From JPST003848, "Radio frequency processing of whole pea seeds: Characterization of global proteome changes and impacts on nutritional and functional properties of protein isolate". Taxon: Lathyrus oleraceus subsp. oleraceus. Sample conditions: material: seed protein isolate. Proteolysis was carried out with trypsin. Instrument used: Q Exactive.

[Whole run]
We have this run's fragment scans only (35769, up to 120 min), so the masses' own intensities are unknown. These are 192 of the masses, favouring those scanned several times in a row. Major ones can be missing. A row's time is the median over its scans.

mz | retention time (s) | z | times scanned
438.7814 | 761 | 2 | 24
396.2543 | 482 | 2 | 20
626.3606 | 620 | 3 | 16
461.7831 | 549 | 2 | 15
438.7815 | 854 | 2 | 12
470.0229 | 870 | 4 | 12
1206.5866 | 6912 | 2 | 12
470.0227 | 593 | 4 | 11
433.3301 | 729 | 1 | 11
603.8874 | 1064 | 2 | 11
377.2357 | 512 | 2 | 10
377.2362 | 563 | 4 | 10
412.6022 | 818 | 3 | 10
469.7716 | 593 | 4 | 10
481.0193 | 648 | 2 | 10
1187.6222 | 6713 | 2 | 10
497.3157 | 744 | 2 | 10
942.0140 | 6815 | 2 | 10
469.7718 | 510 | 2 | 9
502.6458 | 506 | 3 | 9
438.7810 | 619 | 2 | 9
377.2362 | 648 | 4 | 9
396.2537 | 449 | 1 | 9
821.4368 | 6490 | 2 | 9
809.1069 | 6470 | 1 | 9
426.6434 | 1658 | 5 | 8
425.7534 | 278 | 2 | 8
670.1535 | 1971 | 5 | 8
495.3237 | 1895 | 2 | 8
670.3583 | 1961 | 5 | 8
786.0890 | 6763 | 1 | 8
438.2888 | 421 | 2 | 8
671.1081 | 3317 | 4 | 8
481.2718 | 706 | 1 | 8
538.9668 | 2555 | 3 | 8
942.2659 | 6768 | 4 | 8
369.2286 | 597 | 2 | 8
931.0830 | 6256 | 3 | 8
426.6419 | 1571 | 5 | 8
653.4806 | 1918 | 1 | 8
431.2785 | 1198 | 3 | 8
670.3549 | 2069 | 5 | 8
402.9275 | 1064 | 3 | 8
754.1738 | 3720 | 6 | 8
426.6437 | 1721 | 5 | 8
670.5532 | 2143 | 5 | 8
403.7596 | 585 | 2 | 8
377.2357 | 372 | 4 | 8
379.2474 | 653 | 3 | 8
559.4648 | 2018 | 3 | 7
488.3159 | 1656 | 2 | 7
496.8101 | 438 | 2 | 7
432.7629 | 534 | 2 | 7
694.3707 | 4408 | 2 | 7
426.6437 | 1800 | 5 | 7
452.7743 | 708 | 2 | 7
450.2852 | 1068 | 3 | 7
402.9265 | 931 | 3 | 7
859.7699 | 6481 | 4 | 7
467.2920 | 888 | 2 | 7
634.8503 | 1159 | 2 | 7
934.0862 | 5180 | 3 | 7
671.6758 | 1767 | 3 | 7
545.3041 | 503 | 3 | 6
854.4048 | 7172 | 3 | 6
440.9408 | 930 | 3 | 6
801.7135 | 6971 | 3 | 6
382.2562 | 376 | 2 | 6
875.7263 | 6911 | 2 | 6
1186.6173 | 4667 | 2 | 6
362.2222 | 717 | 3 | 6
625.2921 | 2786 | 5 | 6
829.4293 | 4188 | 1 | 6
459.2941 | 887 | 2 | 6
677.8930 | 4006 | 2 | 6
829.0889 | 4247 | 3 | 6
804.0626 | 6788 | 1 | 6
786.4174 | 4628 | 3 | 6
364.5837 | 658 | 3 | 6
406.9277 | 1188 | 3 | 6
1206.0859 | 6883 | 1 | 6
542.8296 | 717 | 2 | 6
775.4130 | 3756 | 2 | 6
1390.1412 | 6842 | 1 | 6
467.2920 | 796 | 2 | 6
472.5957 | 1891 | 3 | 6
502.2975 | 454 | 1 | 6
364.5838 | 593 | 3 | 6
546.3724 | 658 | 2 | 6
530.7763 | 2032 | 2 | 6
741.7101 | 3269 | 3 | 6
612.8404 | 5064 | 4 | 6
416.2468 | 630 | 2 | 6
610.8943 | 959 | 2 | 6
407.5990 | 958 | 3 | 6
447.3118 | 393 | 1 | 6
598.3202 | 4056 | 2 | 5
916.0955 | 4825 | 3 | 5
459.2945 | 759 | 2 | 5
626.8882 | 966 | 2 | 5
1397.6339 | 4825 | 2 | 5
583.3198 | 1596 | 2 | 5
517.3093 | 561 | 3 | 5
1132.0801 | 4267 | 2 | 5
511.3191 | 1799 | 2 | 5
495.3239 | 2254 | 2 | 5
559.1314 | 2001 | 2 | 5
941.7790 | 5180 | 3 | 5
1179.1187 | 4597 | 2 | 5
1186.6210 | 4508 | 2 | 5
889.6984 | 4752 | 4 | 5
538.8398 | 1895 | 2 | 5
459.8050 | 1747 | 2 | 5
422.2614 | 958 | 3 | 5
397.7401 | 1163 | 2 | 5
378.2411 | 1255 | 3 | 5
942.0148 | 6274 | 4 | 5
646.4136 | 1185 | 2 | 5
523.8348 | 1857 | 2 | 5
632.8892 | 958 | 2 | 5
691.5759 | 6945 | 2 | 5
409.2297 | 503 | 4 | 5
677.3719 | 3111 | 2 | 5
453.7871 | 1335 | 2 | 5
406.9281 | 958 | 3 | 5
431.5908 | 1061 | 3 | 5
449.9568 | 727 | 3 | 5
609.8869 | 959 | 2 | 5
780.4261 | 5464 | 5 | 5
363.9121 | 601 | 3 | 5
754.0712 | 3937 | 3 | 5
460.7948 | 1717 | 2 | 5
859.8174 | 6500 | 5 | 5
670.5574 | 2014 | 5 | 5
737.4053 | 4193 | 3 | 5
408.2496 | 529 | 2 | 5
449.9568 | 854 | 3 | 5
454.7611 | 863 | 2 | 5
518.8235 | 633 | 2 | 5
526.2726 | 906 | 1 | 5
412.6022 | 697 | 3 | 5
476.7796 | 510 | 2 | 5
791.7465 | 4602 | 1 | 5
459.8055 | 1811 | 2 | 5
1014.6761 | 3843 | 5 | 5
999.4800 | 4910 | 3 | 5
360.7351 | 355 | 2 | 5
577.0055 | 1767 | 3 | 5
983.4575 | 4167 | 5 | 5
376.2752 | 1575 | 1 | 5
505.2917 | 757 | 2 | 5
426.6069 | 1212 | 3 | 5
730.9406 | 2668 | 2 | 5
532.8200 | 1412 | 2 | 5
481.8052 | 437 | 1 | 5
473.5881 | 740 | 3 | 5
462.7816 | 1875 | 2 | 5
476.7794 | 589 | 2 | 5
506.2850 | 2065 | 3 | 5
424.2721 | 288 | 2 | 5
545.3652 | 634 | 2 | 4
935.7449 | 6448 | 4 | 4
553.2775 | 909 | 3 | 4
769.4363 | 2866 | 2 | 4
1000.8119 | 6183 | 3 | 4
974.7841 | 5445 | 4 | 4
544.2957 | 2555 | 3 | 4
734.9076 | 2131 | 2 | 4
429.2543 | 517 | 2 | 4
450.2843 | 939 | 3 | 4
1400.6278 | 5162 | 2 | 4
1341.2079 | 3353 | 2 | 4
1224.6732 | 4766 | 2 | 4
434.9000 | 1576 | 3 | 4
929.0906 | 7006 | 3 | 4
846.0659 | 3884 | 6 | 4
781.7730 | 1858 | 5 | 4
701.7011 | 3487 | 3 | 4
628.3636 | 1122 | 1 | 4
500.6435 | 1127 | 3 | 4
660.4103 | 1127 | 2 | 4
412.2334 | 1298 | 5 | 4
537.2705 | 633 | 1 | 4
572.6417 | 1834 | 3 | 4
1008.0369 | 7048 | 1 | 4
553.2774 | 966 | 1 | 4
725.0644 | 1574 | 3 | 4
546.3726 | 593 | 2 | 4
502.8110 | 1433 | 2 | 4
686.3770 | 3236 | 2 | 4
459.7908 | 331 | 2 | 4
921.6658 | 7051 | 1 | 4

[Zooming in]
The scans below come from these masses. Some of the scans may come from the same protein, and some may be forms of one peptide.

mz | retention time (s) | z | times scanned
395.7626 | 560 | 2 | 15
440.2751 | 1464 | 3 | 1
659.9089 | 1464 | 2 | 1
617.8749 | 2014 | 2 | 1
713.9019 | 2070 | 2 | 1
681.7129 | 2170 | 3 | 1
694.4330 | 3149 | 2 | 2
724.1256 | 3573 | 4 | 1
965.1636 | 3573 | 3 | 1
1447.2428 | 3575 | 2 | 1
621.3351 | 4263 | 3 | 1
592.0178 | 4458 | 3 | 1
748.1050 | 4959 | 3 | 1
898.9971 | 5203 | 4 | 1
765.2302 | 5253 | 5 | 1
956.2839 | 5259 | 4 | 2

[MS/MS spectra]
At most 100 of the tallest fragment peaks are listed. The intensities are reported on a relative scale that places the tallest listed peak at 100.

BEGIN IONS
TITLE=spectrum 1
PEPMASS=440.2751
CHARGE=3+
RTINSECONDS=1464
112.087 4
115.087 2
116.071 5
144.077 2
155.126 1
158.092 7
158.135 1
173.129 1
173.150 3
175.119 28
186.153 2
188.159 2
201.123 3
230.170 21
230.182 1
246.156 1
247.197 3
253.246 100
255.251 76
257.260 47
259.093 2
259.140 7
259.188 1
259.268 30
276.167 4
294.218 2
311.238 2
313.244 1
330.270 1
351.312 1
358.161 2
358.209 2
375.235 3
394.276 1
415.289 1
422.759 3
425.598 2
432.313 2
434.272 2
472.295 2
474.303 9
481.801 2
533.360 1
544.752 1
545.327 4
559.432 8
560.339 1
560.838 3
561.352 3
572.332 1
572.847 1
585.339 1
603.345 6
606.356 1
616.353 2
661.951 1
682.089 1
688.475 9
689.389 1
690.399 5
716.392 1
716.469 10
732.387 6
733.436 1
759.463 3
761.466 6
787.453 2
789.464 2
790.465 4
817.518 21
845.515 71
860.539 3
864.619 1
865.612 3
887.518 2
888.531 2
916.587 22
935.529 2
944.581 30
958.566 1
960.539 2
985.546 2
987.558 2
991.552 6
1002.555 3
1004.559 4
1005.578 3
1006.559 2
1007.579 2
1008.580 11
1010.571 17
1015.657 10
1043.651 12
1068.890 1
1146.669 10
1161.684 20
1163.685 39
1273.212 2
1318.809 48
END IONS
Possible peptides:
1) [+229.1629]-K[+229.1629]EEVVTR | 0.98
From: 60S ribosomal protein L31 (KIW84_070551, A0A9D4ZUL2)
Peak identities: {"imm R-NH3": 112.087, "y1-NH3": 158.092, "y1": 175.119, "tag ion": 230.170, "y2-NH3": 259.140, "y2": 276.167, "b1^2+": 294.218, "internal-EEV": 358.161, "y3-NH3": 358.209, "y3": 375.235, "p-H2O^3+": 434.272, "y4": 474.303, "a1": 559.432, "b6^2+": 572.847, "y5-H2O": 585.339, "y5": 603.345, "a2": 688.475, "b2": 716.469, "y6": 732.387, "a3": 817.518, "b3": 845.515, "a4": 916.587, "b4": 944.581, "a5": 1015.657, "b5": 1043.651, "p": 1318.809}

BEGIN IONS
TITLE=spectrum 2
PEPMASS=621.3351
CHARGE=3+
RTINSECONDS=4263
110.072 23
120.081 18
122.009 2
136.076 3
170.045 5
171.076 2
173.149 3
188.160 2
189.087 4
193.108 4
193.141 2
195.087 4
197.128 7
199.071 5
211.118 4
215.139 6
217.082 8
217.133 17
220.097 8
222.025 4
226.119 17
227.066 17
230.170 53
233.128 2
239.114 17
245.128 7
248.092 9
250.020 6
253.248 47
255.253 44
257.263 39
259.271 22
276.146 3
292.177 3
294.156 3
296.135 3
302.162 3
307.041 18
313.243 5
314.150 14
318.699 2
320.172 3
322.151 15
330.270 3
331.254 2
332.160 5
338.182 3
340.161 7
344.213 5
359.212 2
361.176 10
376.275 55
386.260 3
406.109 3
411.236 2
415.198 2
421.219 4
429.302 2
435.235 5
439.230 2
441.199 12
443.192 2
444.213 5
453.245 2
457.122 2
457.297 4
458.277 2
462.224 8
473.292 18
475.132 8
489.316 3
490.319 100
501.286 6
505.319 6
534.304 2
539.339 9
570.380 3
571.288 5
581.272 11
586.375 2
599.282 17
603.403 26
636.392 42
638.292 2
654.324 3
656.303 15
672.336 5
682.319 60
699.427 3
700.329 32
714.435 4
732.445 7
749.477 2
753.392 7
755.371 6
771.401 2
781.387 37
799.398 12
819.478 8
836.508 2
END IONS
Possible peptides: unknown

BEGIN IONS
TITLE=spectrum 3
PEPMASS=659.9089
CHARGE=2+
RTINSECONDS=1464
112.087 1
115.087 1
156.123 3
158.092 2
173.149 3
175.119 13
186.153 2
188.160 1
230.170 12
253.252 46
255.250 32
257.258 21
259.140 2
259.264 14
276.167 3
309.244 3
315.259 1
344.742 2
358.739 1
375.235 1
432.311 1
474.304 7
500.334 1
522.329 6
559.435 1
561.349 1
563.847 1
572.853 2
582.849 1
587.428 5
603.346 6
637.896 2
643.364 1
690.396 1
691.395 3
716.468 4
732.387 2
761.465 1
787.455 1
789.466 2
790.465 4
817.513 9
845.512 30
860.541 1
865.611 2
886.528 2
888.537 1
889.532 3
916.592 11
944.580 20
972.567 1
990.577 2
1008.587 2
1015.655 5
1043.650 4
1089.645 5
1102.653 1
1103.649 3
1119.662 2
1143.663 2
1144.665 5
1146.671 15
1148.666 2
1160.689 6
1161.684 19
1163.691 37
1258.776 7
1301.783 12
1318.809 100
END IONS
Same neutral mass as scan 1, in a different charge state and at about the same time. Recurring here: that scan's b5, b6^2+, y1, y2, y3, y4, y5 and y6.
Possible peptides:
1) [+229.1629]-K[+229.1629]EEVVTR | 0.98
From: 60S ribosomal protein L31 (KIW84_070551, A0A9D4ZUL2)
Peak identities: {"imm R-NH3": 112.087, "y1-NH3": 158.092, "y1": 175.119, "tag ion": 230.170, "y2-NH3": 259.140, "y2": 276.167, "y3": 375.235, "y4": 474.304, "b5^2+": 522.329, "a1": 559.435, "b6-H2O^2+": 563.847, "b6^2+": 572.853, "b1": 587.428, "y5": 603.346, "b2": 716.468, "y6": 732.387, "a3": 817.513, "b3": 845.512, "a4": 916.592, "b4": 944.580, "a5": 1015.655, "b5": 1043.650, "p": 1318.809}

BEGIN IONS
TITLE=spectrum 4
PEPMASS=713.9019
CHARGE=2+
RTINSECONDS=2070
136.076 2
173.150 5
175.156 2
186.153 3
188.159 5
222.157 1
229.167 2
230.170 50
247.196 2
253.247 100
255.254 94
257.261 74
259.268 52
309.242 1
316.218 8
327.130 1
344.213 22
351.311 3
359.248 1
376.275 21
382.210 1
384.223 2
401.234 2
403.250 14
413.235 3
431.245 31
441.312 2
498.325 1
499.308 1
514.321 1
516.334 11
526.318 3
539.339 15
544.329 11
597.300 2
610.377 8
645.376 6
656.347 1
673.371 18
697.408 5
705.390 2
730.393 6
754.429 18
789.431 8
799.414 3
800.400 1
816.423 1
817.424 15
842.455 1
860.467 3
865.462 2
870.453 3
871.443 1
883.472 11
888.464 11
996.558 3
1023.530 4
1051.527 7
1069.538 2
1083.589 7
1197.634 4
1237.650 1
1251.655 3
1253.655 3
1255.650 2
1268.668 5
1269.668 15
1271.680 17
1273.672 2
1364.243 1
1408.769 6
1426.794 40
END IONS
Possible peptides:
1) [+229.1629]-NSIEGSAYK[+229.1629] | 0.99
From: Lipocalin/cytosolic fatty-acid binding domain-containing protein (KIW84_040232, A0A9D4X6Z1)
Peak identities: {"imm Y": 136.076, "tag ion": 230.170, "a1": 316.218, "b1": 344.213, "y1-NH3": 359.248, "y1": 376.275, "a2": 403.250, "b2-H2O": 413.235, "b2": 431.245, "a3": 516.334, "b3-H2O": 526.318, "y2": 539.339, "b3": 544.329, "y3": 610.377, "a4": 645.376, "b4-NH3": 656.347, "b4": 673.371, "y4": 697.408, "p-NH3^2+": 705.390, "b5": 730.393, "y5": 754.429, "a6": 789.431, "b6-H2O": 799.414, "b6-NH3": 800.400, "b6": 817.424, "a7": 860.467, "y6-H2O": 865.462, "b7-H2O": 870.453, "b7-NH3": 871.443, "y6": 883.472, "b7": 888.464, "y7": 996.558, "a8": 1023.530, "b8": 1051.527, "y8": 1083.589, "p": 1426.794}

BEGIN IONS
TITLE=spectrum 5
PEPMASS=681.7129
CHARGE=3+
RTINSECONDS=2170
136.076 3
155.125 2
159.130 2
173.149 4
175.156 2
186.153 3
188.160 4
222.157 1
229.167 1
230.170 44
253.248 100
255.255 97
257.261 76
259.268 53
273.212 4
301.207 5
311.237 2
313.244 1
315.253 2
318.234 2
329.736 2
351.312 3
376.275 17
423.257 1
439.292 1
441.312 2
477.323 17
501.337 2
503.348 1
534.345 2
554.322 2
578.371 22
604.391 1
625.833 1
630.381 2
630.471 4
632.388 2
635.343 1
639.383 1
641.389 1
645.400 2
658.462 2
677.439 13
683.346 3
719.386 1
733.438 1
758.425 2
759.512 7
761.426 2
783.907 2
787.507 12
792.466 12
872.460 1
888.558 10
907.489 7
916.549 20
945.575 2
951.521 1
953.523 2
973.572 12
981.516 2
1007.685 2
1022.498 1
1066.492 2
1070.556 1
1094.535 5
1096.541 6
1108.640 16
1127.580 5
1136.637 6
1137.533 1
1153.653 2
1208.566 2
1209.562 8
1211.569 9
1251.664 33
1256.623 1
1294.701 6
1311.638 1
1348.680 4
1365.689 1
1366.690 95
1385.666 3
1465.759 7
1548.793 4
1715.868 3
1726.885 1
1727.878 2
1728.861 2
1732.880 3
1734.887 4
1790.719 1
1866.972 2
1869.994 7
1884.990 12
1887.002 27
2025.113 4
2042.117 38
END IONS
Possible peptides:
1) [+229.1629]-AK[+229.1629]EEGYDDVTTK[+229.1629] | 0.99
From: Lipocalin/cytosolic fatty-acid binding domain-containing protein (KIW84_040232, A0A9D4X6Z1)
Peak identities: {"imm Y": 136.076, "tag ion": 230.170, "a1": 273.212, "b1": 301.207, "b2^2+": 329.736, "y1": 376.275, "y2": 477.323, "y3": 578.371, "a2": 630.471, "b2": 658.462, "y4": 677.439, "a3": 759.512, "b10^2+": 783.907, "b3": 787.507, "y5": 792.466, "a4": 888.558, "y6": 907.489, "b4": 916.549, "a5": 945.575, "b5": 973.572, "y7": 1070.556, "a6": 1108.640, "y8": 1127.580, "b6": 1136.637, "b7": 1251.664, "y9": 1256.623, "b8-H2O": 1348.680, "b8": 1366.690, "y10": 1385.666, "b9": 1465.759, "b10-H2O": 1548.793}

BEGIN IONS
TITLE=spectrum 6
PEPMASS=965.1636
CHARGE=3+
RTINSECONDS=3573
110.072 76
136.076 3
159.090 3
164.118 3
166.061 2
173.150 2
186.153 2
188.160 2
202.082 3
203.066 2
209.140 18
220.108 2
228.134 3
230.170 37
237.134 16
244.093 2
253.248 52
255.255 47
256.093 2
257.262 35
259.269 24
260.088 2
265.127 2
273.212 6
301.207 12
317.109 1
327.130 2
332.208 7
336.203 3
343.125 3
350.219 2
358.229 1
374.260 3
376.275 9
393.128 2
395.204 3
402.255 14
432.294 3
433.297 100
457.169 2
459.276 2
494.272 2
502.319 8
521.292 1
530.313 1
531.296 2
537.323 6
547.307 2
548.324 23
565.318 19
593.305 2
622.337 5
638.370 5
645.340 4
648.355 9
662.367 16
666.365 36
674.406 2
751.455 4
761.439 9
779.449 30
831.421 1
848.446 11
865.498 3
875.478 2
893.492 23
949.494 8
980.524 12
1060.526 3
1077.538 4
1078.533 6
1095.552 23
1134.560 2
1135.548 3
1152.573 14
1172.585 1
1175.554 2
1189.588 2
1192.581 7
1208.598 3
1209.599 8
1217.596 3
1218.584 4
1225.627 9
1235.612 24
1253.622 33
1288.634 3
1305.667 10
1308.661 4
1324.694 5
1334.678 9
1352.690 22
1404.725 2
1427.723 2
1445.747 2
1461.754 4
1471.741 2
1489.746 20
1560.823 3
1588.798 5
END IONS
Possible peptides:
1) [+229.1629]-ATYTLNSDGTVHVLNETWNN[+0.9840]GK[+229.1629] | 0.99
From: Lipocalin/cytosolic fatty-acid binding domain-containing protein (KIW84_040232, A0A9D4X6Z1)
Peak identities: {"imm H": 110.072, "imm Y": 136.076, "imm W": 159.090, "internal-NS": 202.082, "internal-SD": 203.066, "internal-VH-CO": 209.140, "internal-LN": 228.134, "tag ion": 230.170, "internal-VH": 237.134, "internal-NE": 244.093, "internal-SDG": 260.088, "a1": 273.212, "b1": 301.207, "internal-NSD": 317.109, "internal-VHV": 336.203, "internal-HVL": 350.219, "a2": 374.260, "y1": 376.275, "internal-GTVH": 395.204, "b2": 402.255, "y2": 433.297, "y3-H2O": 530.313, "y3-NH3": 531.296, "a3": 537.323, "b3-H2O": 547.307, "y3": 548.324, "b3": 565.318, "a4": 638.370, "y4-NH3": 645.340, "b4-H2O": 648.355, "y4": 662.367, "b4": 666.365, "a5": 751.455, "b5-H2O": 761.439, "b5": 779.449, "y5-NH3": 831.421, "y5": 848.446, "a6": 865.498, "b6-H2O": 875.478, "b6": 893.492, "y6": 949.494, "b7": 980.524, "y7-H2O": 1060.526, "b8-H2O": 1077.538, "y7": 1078.533, "b8": 1095.552, "b9-H2O": 1134.560, "b9-NH3": 1135.548, "b9": 1152.573, "y8-NH3": 1175.554, "y8": 1192.581, "a10": 1225.627, "b10-H2O": 1235.612, "b10": 1253.622, "y9-NH3": 1288.634, "y9": 1305.667, "a11": 1324.694, "b11-H2O": 1334.678, "b11": 1352.690, "y10": 1404.725, "a12": 1461.754, "b12-H2O": 1471.741, "b12": 1489.746}

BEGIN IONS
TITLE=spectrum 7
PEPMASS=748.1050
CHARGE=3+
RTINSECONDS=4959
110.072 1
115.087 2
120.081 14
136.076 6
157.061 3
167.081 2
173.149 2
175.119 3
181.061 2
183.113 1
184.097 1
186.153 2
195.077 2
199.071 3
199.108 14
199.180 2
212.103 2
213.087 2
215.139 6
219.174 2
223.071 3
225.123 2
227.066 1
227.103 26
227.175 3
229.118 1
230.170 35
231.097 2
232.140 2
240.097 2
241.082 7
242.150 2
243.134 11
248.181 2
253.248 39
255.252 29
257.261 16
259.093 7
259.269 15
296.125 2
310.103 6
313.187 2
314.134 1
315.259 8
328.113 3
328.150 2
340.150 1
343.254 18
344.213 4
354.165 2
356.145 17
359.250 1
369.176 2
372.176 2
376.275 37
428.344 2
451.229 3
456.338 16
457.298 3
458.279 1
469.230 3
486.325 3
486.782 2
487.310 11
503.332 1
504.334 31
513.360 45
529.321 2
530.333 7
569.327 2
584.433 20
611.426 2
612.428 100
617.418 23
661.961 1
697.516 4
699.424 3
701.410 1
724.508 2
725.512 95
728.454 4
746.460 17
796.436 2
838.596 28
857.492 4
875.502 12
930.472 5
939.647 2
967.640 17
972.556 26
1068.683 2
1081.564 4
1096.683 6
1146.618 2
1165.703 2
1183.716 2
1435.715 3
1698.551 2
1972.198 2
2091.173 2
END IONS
Possible peptides:
1) [+229.1629]-LLGVILEESSPEELQK[+229.1629] | 0.99
From: Peroxisome assembly protein 22 (KIW84_057376, A0A9D4X341)
Peak identities: {"internal-PE-CO": 199.108, "internal-IL-CO": 199.180, "internal-LE-CO": 215.139, "internal-LE-H2O": 225.123, "internal-PE": 227.103, "internal-IL": 227.175, "tag ion": 230.170, "internal-EE-CO": 231.097, "internal-EE-H2O": 241.082, "internal-LQ": 242.150, "internal-LE": 243.134, "internal-EE": 259.093, "internal-SPE-H2O": 296.125, "internal-SPE": 314.134, "a1": 315.259, "b1": 343.254, "internal-LEE-H2O": 354.165, "internal-PEE": 356.145, "y1-NH3": 359.250, "internal-LEE": 372.176, "y1": 376.275, "a2": 428.344, "b2": 456.338, "internal-PEEL": 469.230, "y2-H2O": 486.325, "y6^2+": 486.782, "y2-NH3": 487.310, "y2": 504.334, "b3": 513.360, "a4": 584.433, "b4": 612.428, "y3": 617.418, "a5": 697.516, "b5": 725.512, "y4-H2O": 728.454, "y4": 746.460, "b6": 838.596, "y5-H2O": 857.492, "y5": 875.502, "a7": 939.647, "b7": 967.640, "y6": 972.556, "a8": 1068.683, "b8": 1096.683, "y8": 1146.618, "b9-H2O": 1165.703, "b9": 1183.716}

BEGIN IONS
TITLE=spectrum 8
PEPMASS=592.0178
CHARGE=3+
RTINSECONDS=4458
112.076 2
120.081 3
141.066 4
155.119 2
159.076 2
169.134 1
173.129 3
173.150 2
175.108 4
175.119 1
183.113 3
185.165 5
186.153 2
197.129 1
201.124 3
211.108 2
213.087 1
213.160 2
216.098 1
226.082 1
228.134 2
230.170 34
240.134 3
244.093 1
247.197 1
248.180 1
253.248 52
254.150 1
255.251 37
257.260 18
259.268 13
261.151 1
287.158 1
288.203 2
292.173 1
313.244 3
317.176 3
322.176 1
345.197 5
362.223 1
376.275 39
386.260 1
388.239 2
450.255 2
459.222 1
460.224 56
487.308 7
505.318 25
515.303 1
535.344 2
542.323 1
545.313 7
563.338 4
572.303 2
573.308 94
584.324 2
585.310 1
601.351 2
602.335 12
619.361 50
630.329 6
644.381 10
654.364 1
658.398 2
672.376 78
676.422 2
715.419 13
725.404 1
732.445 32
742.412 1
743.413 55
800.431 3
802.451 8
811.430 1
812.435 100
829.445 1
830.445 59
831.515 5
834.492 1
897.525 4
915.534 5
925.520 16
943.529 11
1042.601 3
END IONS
Possible peptides:
1) [+229.1629]-DDLVASLVLNEK[+229.1629] | 0.99
From: Mitochondrial porin (KIW84_011940, A0A9D5BGC6)
Peak identities: {"internal-AS-H2O": 141.066, "internal-AS": 159.076, "internal-SL-CO": 173.129, "internal-SL-H2O": 183.113, "internal-LV-CO": 185.165, "internal-SL": 201.124, "internal-LV": 213.160, "internal-NE-CO": 216.098, "internal-NE-H2O": 226.082, "internal-LN": 228.134, "tag ion": 230.170, "internal-NE": 244.093, "b1": 345.197, "y1": 376.275, "b2": 460.224, "y2-H2O": 487.308, "y2": 505.318, "a3": 545.313, "b3": 573.308, "y3-H2O": 601.351, "y3-NH3": 602.335, "y3": 619.361, "a4": 644.381, "b4-H2O": 654.364, "b4": 672.376, "a5": 715.419, "b5-H2O": 725.404, "y4": 732.445, "b5": 743.413, "a6": 802.451, "b6-H2O": 812.435, "b6": 830.445, "y5": 831.515, "a7": 915.534, "b7-H2O": 925.520, "b7": 943.529, "b8": 1042.601}

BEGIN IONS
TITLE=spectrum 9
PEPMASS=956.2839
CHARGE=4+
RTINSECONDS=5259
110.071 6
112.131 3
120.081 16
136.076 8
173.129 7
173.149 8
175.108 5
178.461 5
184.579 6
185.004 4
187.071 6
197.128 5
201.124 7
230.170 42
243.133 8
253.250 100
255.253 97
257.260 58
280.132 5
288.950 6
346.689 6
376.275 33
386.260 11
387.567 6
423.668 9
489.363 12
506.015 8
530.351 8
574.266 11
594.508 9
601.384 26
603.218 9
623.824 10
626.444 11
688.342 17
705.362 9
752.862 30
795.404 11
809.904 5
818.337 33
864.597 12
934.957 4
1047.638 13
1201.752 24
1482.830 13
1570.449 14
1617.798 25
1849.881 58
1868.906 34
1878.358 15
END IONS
Possible peptides:
1) [+229.1629]-NDDEDAK[+229.1629]EELYSLVTVVEIPK[+229.1629]EELK[+229.1629] | 0.90
From: 60S ribosomal protein L31 (KIW84_070551, A0A9D4ZUL2)
Peak identities: {"imm Y": 136.076, "tag ion": 230.170, "y1": 376.275, "y2": 489.363, "b3": 574.266, "y6^2+": 601.384, "b7^2+": 623.824, "b8^2+": 688.342, "b9^2+": 752.862, "b5": 818.337, "y6": 1201.752, "b10": 1617.798, "b12-H2O": 1849.881}

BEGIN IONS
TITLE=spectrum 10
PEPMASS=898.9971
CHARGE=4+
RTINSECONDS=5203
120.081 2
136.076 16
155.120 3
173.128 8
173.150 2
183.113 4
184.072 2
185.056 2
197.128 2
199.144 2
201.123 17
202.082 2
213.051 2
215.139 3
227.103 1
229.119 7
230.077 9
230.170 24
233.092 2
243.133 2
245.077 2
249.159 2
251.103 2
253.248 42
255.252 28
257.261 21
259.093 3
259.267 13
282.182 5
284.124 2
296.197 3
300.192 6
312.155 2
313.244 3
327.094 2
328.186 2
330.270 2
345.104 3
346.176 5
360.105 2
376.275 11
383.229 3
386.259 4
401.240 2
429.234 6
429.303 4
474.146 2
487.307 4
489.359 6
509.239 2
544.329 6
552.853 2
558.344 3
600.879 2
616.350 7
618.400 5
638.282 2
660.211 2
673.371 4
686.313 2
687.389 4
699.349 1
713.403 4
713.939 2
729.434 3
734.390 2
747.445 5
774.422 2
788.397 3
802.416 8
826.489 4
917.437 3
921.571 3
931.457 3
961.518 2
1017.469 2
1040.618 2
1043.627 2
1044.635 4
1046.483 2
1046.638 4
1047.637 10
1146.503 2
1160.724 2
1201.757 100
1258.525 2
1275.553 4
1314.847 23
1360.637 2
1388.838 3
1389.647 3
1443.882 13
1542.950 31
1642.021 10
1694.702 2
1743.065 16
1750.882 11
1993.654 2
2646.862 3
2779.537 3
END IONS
Against scan 9, the neutral mass is about 229.15 Da lighter. The peaks in common include scan 9's y1, y2 and y6. Moved by the same mass, divided by the ion's charge: that scan's b7^2+ to 509.239, b9^2+ to 638.282.
Possible peptides:
1) NDDEDAK[+229.1629]EELYSLVTVVEIPK[+229.1629]EELK[+229.1629] | 0.99
From: 60S ribosomal protein L31 (KIW84_070551, A0A9D4ZUL2)
Peak identities: {"imm Y": 136.076, "internal-SL-CO": 173.128, "internal-SL-H2O": 183.113, "internal-VV": 199.144, "internal-SL": 201.123, "a2": 202.082, "b2-NH3": 213.051, "internal-EL-CO": 215.139, "internal-VE": 229.119, "b2": 230.077, "tag ion": 230.170, "internal-YS-H2O": 233.092, "internal-EL": 243.133, "internal-DE": 245.077, "internal-YS": 251.103, "internal-EE": 259.093, "internal-SLV-H2O": 282.182, "internal-SLV": 300.192, "b3-H2O": 327.094, "internal-VVE": 328.186, "b3": 345.104, "internal-DDE": 360.105, "y1": 376.275, "internal-SLVT": 401.240, "internal-TVVE": 429.234, "internal-AK[+229.1629]": 429.303, "b4": 474.146, "internal-K[+229.1629]E": 487.307, "y2": 489.359, "b7^2+": 509.239, "internal-DAK[+229.1629]": 544.329, "y5^2+": 552.853, "internal-AK[+229.1629]E": 558.344, "internal-K[+229.1629]EE": 616.350, "y3": 618.400, "b9^2+": 638.282, "b6": 660.211, "internal-EDAK[+229.1629]": 673.371, "b10-NH3^2+": 686.313, "internal-AK[+229.1629]EE": 687.389, "internal-PK[+229.1629]EE": 713.403, "y8-NH3^2+": 713.939, "y4-H2O": 729.434, "y4": 747.445, "internal-PK[+229.1629]EEL": 826.489, "b14-NH3^2+": 917.437, "y12^2+": 921.571, "b7": 1017.469, "b8": 1146.503, "y6": 1201.757, "b9-NH3": 1258.525, "b9": 1275.553, "y7": 1314.847, "y8": 1443.882, "y9": 1542.950, "y10": 1642.021, "y11": 1743.065}

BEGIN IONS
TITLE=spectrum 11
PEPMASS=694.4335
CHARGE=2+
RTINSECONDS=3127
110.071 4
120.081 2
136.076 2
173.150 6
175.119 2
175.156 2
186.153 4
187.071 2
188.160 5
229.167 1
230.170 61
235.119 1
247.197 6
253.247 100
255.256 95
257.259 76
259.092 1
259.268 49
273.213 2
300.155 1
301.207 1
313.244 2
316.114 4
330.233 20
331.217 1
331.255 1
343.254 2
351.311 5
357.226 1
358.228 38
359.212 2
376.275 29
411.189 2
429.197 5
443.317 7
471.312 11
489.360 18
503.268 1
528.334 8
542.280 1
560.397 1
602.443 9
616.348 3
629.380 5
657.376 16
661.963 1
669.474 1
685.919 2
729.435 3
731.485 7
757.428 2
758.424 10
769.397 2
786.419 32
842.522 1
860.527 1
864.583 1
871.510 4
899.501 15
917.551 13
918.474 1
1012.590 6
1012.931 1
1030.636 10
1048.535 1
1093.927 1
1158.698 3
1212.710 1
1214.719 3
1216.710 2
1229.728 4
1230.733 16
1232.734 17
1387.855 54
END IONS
Possible peptides:
1) [+229.1629]-QLGEEILK[+229.1629] | 0.99
From: 3-isopropylmalate dehydrogenase (KIW84_058357, A0A9D5AM99)
Peak identities: {"tag ion": 230.170, "internal-LGE": 300.155, "internal-GEE": 316.114, "a1": 330.233, "b1": 358.228, "y1": 376.275, "internal-LGEE": 429.197, "a2": 443.317, "b2": 471.312, "y2": 489.360, "b3": 528.334, "y3": 602.443, "a4": 629.380, "b4": 657.376, "p-NH3^2+": 685.919, "y4": 731.485, "a5": 758.424, "b5-NH3": 769.397, "b5": 786.419, "y5-H2O": 842.522, "y5": 860.527, "a6": 871.510, "b6": 899.501, "y6": 917.551, "b7": 1012.590, "y7": 1030.636, "p": 1387.855}

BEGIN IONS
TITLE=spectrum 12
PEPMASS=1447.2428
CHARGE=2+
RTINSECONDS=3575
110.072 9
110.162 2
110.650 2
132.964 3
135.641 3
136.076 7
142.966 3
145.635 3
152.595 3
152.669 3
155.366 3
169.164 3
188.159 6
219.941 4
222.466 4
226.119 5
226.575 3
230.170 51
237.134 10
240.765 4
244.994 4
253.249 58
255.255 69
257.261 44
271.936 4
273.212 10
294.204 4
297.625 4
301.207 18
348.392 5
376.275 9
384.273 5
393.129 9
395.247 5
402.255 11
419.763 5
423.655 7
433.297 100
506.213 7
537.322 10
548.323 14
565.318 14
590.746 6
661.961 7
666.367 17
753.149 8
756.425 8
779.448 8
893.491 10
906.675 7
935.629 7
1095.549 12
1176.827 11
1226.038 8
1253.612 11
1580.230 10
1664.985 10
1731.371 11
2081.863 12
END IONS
Same neutral mass as scan 6, at another charge and at about the same time. The peaks in common include that scan's b4, b5, b6, b8, b10, y1, y2 and y3.
Possible peptides:
1) [+229.1629]-ATYTLNSDGTVHVLNETWNN[+0.9840]GK[+229.1629] | 0.90
From: Lipocalin/cytosolic fatty-acid binding domain-containing protein (KIW84_040232, A0A9D4X6Z1)
Peak identities: {"imm H": 110.072, "imm Y": 136.076, "tag ion": 230.170, "a1": 273.212, "b1": 301.207, "y1": 376.275, "b2": 402.255, "y2": 433.297, "a3": 537.322, "y3": 548.323, "b3": 565.318, "b4": 666.367, "b5": 779.448, "b6": 893.491, "b8": 1095.549, "b10": 1253.612}

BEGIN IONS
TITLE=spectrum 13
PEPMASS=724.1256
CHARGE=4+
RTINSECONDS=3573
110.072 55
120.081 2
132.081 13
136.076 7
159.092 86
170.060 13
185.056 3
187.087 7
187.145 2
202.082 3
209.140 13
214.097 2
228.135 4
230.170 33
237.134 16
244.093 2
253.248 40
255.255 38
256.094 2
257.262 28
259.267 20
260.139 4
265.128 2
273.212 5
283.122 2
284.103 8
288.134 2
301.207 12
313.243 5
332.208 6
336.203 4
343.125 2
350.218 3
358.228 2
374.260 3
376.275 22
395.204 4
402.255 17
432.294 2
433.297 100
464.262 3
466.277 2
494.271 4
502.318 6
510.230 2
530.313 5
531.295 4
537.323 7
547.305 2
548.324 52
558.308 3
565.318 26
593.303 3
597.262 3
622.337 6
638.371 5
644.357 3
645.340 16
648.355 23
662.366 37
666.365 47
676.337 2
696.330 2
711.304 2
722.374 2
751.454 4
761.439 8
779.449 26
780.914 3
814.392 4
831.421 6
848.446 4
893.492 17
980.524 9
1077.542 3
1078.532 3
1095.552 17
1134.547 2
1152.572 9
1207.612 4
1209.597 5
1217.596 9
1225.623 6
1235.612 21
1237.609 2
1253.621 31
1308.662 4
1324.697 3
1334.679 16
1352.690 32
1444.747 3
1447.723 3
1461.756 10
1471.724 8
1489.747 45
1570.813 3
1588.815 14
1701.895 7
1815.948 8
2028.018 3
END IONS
The same neutral mass as scan 12, in a different charge state and at about the same time. Recurring here: scan 12's b4, b5, b6, b8, b10, y1, y2 and y3.
Possible peptides:
1) [+229.1629]-ATYTLNSDGTVHVLNETWNN[+0.9840]GK[+229.1629] | 0.99
From: Lipocalin/cytosolic fatty-acid binding domain-containing protein (KIW84_040232, A0A9D4X6Z1)
Peak identities: {"imm H": 110.072, "imm Y": 136.076, "imm W": 159.092, "internal-NS": 202.082, "internal-VH-CO": 209.140, "internal-LN": 228.135, "tag ion": 230.170, "internal-VH": 237.134, "internal-NE": 244.093, "internal-TW-CO": 260.139, "a1": 273.212, "internal-TW": 288.134, "b1": 301.207, "internal-VHV": 336.203, "internal-HVL": 350.218, "a2": 374.260, "y1": 376.275, "internal-GTVH": 395.204, "b2": 402.255, "y2": 433.297, "internal-HVLN": 464.262, "y3-H2O": 530.313, "y3-NH3": 531.295, "a3": 537.323, "b3-H2O": 547.305, "y3": 548.324, "b3": 565.318, "a4": 638.371, "y4-H2O": 644.357, "y4-NH3": 645.340, "b4-H2O": 648.355, "y4": 662.366, "b4": 666.365, "a5": 751.454, "b5-H2O": 761.439, "b5": 779.449, "y5": 848.446, "b6": 893.492, "b7": 980.524, "b8-H2O": 1077.542, "y7": 1078.532, "b8": 1095.552, "b9": 1152.572, "a10": 1225.623, "b10-H2O": 1235.612, "y20-H2O^2+": 1237.609, "b10": 1253.621, "a11": 1324.697, "b11-H2O": 1334.679, "b11": 1352.690, "a12": 1461.756, "b12-H2O": 1471.724, "b12": 1489.747, "b13-H2O": 1570.813, "b13": 1588.815, "b14": 1701.895, "b15": 1815.948, "b17-H2O": 2028.018}

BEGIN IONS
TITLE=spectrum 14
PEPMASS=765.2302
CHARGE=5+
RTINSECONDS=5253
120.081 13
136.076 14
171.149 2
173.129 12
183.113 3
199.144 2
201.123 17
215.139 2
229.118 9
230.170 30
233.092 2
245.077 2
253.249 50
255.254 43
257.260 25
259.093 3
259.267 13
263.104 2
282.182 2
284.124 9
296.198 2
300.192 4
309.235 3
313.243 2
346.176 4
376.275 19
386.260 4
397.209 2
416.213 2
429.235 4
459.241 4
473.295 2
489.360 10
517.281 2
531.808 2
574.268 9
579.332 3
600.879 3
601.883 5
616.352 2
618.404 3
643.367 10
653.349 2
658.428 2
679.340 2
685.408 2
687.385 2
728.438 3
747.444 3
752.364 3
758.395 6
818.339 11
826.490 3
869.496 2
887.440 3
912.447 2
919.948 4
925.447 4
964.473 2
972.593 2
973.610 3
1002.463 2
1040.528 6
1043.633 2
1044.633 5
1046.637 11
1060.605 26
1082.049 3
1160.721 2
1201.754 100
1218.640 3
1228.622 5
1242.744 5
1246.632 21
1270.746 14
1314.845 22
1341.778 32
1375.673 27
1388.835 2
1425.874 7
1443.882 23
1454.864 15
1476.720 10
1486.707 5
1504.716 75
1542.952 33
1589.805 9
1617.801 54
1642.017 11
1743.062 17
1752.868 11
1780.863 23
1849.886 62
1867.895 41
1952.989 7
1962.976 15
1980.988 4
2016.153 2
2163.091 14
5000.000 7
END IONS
Same neutral mass as scan 9, in a different charge state and at about the same time. Recurring here: that scan's b3, b5, b10, y1, y2 and y6.
Possible peptides:
1) [+229.1629]-NDDEDAK[+229.1629]EELYSLVTVVEIPK[+229.1629]EELK[+229.1629] | 0.99
From: 60S ribosomal protein L31 (KIW84_070551, A0A9D4ZUL2)
Peak identities: {"imm Y": 136.076, "internal-VV-CO": 171.149, "internal-SL-CO": 173.129, "internal-SL-H2O": 183.113, "internal-VV": 199.144, "internal-SL": 201.123, "internal-VE": 229.118, "tag ion": 230.170, "internal-DE": 245.077, "internal-EE": 259.093, "internal-SLV-H2O": 282.182, "internal-SLV": 300.192, "y1": 376.275, "internal-TVVE": 429.235, "b2": 459.241, "y2": 489.360, "b3": 574.268, "internal-K[+229.1629]EE": 616.352, "y3": 618.404, "b8-H2O^2+": 679.340, "internal-AK[+229.1629]EE": 687.385, "y4": 747.444, "b5": 818.339, "internal-PK[+229.1629]EEL": 826.490, "b12-H2O^2+": 925.447, "b14^2+": 1040.528, "b15-H2O^2+": 1082.049, "y6": 1201.754, "a7": 1218.640, "b7-H2O": 1228.622, "b7": 1246.632, "y7": 1314.845, "b8": 1375.673, "y8-H2O": 1425.874, "y8": 1443.882, "a9": 1476.720, "b9-H2O": 1486.707, "b9": 1504.716, "y9": 1542.952, "a10": 1589.805, "b10": 1617.801, "y10": 1642.017, "y11": 1743.062, "a11": 1752.868, "b11": 1780.863, "b12-H2O": 1849.886, "b12": 1867.895, "a13": 1952.989, "b13-H2O": 1962.976, "b13": 1980.988, "b15-H2O": 2163.091}

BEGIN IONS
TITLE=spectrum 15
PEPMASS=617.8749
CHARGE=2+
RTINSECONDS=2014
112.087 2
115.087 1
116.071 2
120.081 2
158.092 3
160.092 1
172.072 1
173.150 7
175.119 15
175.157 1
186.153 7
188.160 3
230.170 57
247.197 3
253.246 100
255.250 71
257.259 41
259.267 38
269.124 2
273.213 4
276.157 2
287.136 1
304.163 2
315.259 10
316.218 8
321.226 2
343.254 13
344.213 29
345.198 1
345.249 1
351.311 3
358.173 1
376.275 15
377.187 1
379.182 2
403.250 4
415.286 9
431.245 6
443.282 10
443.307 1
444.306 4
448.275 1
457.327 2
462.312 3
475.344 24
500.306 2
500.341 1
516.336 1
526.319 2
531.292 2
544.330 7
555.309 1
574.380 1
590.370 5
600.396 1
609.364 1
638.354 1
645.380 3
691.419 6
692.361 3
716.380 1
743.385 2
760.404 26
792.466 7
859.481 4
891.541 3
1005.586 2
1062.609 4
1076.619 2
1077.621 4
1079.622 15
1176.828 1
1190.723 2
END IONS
Possible peptides:
1) [+229.1629]-NVTTDVK[+229.1629] | 0.99
From: Mitochondrial porin (KIW84_011940, A0A9D5BGC6)
Peak identities: {"tag ion": 230.170, "a1": 316.218, "b1": 344.213, "y1": 376.275, "a2": 415.286, "b2": 443.282, "y2": 475.344, "a3": 516.336, "b3-H2O": 526.319, "b3": 544.330, "y3": 590.370, "p-NH3^2+": 609.364, "b4": 645.380, "y4": 691.419, "b5-NH3": 743.385, "b5": 760.404, "y5": 792.466, "y6": 891.541}

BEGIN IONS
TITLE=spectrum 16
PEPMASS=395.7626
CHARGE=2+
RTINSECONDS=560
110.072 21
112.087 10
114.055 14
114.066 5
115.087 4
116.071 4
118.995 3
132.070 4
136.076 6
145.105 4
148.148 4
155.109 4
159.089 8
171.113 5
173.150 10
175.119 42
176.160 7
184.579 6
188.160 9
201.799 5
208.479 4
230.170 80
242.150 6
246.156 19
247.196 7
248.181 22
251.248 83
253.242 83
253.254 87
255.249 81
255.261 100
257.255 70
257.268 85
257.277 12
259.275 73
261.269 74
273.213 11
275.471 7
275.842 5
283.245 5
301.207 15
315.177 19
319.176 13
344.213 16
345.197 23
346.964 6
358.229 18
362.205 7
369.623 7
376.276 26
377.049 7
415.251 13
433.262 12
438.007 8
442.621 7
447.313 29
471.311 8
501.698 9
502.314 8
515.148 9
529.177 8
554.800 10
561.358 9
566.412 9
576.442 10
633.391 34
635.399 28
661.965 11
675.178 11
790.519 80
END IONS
Possible peptides: no confident match

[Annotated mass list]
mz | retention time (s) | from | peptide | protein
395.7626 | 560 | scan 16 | unlabelled | -
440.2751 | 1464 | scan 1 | [+229.1629]-K[+229.1629]EEVVTR | 60S ribosomal protein L31 (A0A9D4ZUL2)
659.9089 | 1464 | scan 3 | [+229.1629]-K[+229.1629]EEVVTR | 60S ribosomal protein L31 (A0A9D4ZUL2)
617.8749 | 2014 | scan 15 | [+229.1629]-NVTTDVK[+229.1629] | Mitochondrial porin (A0A9D5BGC6)
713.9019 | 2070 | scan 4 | [+229.1629]-NSIEGSAYK[+229.1629] | Lipocalin/cytosolic fatty-acid binding domain-containing protein (A0A9D4X6Z1)
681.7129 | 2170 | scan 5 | [+229.1629]-AK[+229.1629]EEGYDDVTTK[+229.1629] | Lipocalin/cytosolic fatty-acid binding domain-containing protein (A0A9D4X6Z1)
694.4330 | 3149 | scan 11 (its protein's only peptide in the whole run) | [+229.1629]-QLGEEILK[+229.1629] | 3-isopropylmalate dehydrogenase (A0A9D5AM99) (rests on one peptide)
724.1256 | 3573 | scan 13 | [+229.1629]-ATYTLNSDGTVHVLNETWNN[+0.9840]GK[+229.1629] | Lipocalin/cytosolic fatty-acid binding domain-containing protein (A0A9D4X6Z1)
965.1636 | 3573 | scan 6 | [+229.1629]-ATYTLNSDGTVHVLNETWNN[+0.9840]GK[+229.1629] | Lipocalin/cytosolic fatty-acid binding domain-containing protein (A0A9D4X6Z1)
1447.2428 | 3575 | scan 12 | [+229.1629]-ATYTLNSDGTVHVLNETWNN[+0.9840]GK[+229.1629] | Lipocalin/cytosolic fatty-acid binding domain-containing protein (A0A9D4X6Z1)
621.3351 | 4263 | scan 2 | unlabelled | -
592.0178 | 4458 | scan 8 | [+229.1629]-DDLVASLVLNEK[+229.1629] | Mitochondrial porin (A0A9D5BGC6)
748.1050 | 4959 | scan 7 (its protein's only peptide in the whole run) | [+229.1629]-LLGVILEESSPEELQK[+229.1629] | Peroxisome assembly protein 22 (A0A9D4X341) (rests on one peptide)
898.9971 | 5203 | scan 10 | NDDEDAK[+229.1629]EELYSLVTVVEIPK[+229.1629]EELK[+229.1629] | 60S ribosomal protein L31 (A0A9D4ZUL2)
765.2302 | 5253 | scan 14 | [+229.1629]-NDDEDAK[+229.1629]EELYSLVTVVEIPK[+229.1629]EELK[+229.1629] | 60S ribosomal protein L31 (A0A9D4ZUL2)
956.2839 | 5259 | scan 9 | [+229.1629]-NDDEDAK[+229.1629]EELYSLVTVVEIPK[+229.1629]EELK[+229.1629] | 60S ribosomal protein L31 (A0A9D4ZUL2)

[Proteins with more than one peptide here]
- Scans 1, 3, 9, 10 and 14: 2 peptides of 60S ribosomal protein L31 (KIW84_070551, A0A9D4ZUL2). These scans cover residues 63-69 and 139-163 of its 174 residues.
- Scans 4, 5, 6, 12 and 13: 3 peptides of Lipocalin/cytosolic fatty-acid binding domain-containing protein (KIW84_040232, A0A9D4X6Z1). These scans cover residues 44-65, 67-75 and 147-158 of its 170 residues.
- Scans 8 and 15: 2 peptides of Mitochondrial porin (KIW84_011940, A0A9D5BGC6). These scans cover residues 64-70 and 167-178 of its 276 residues.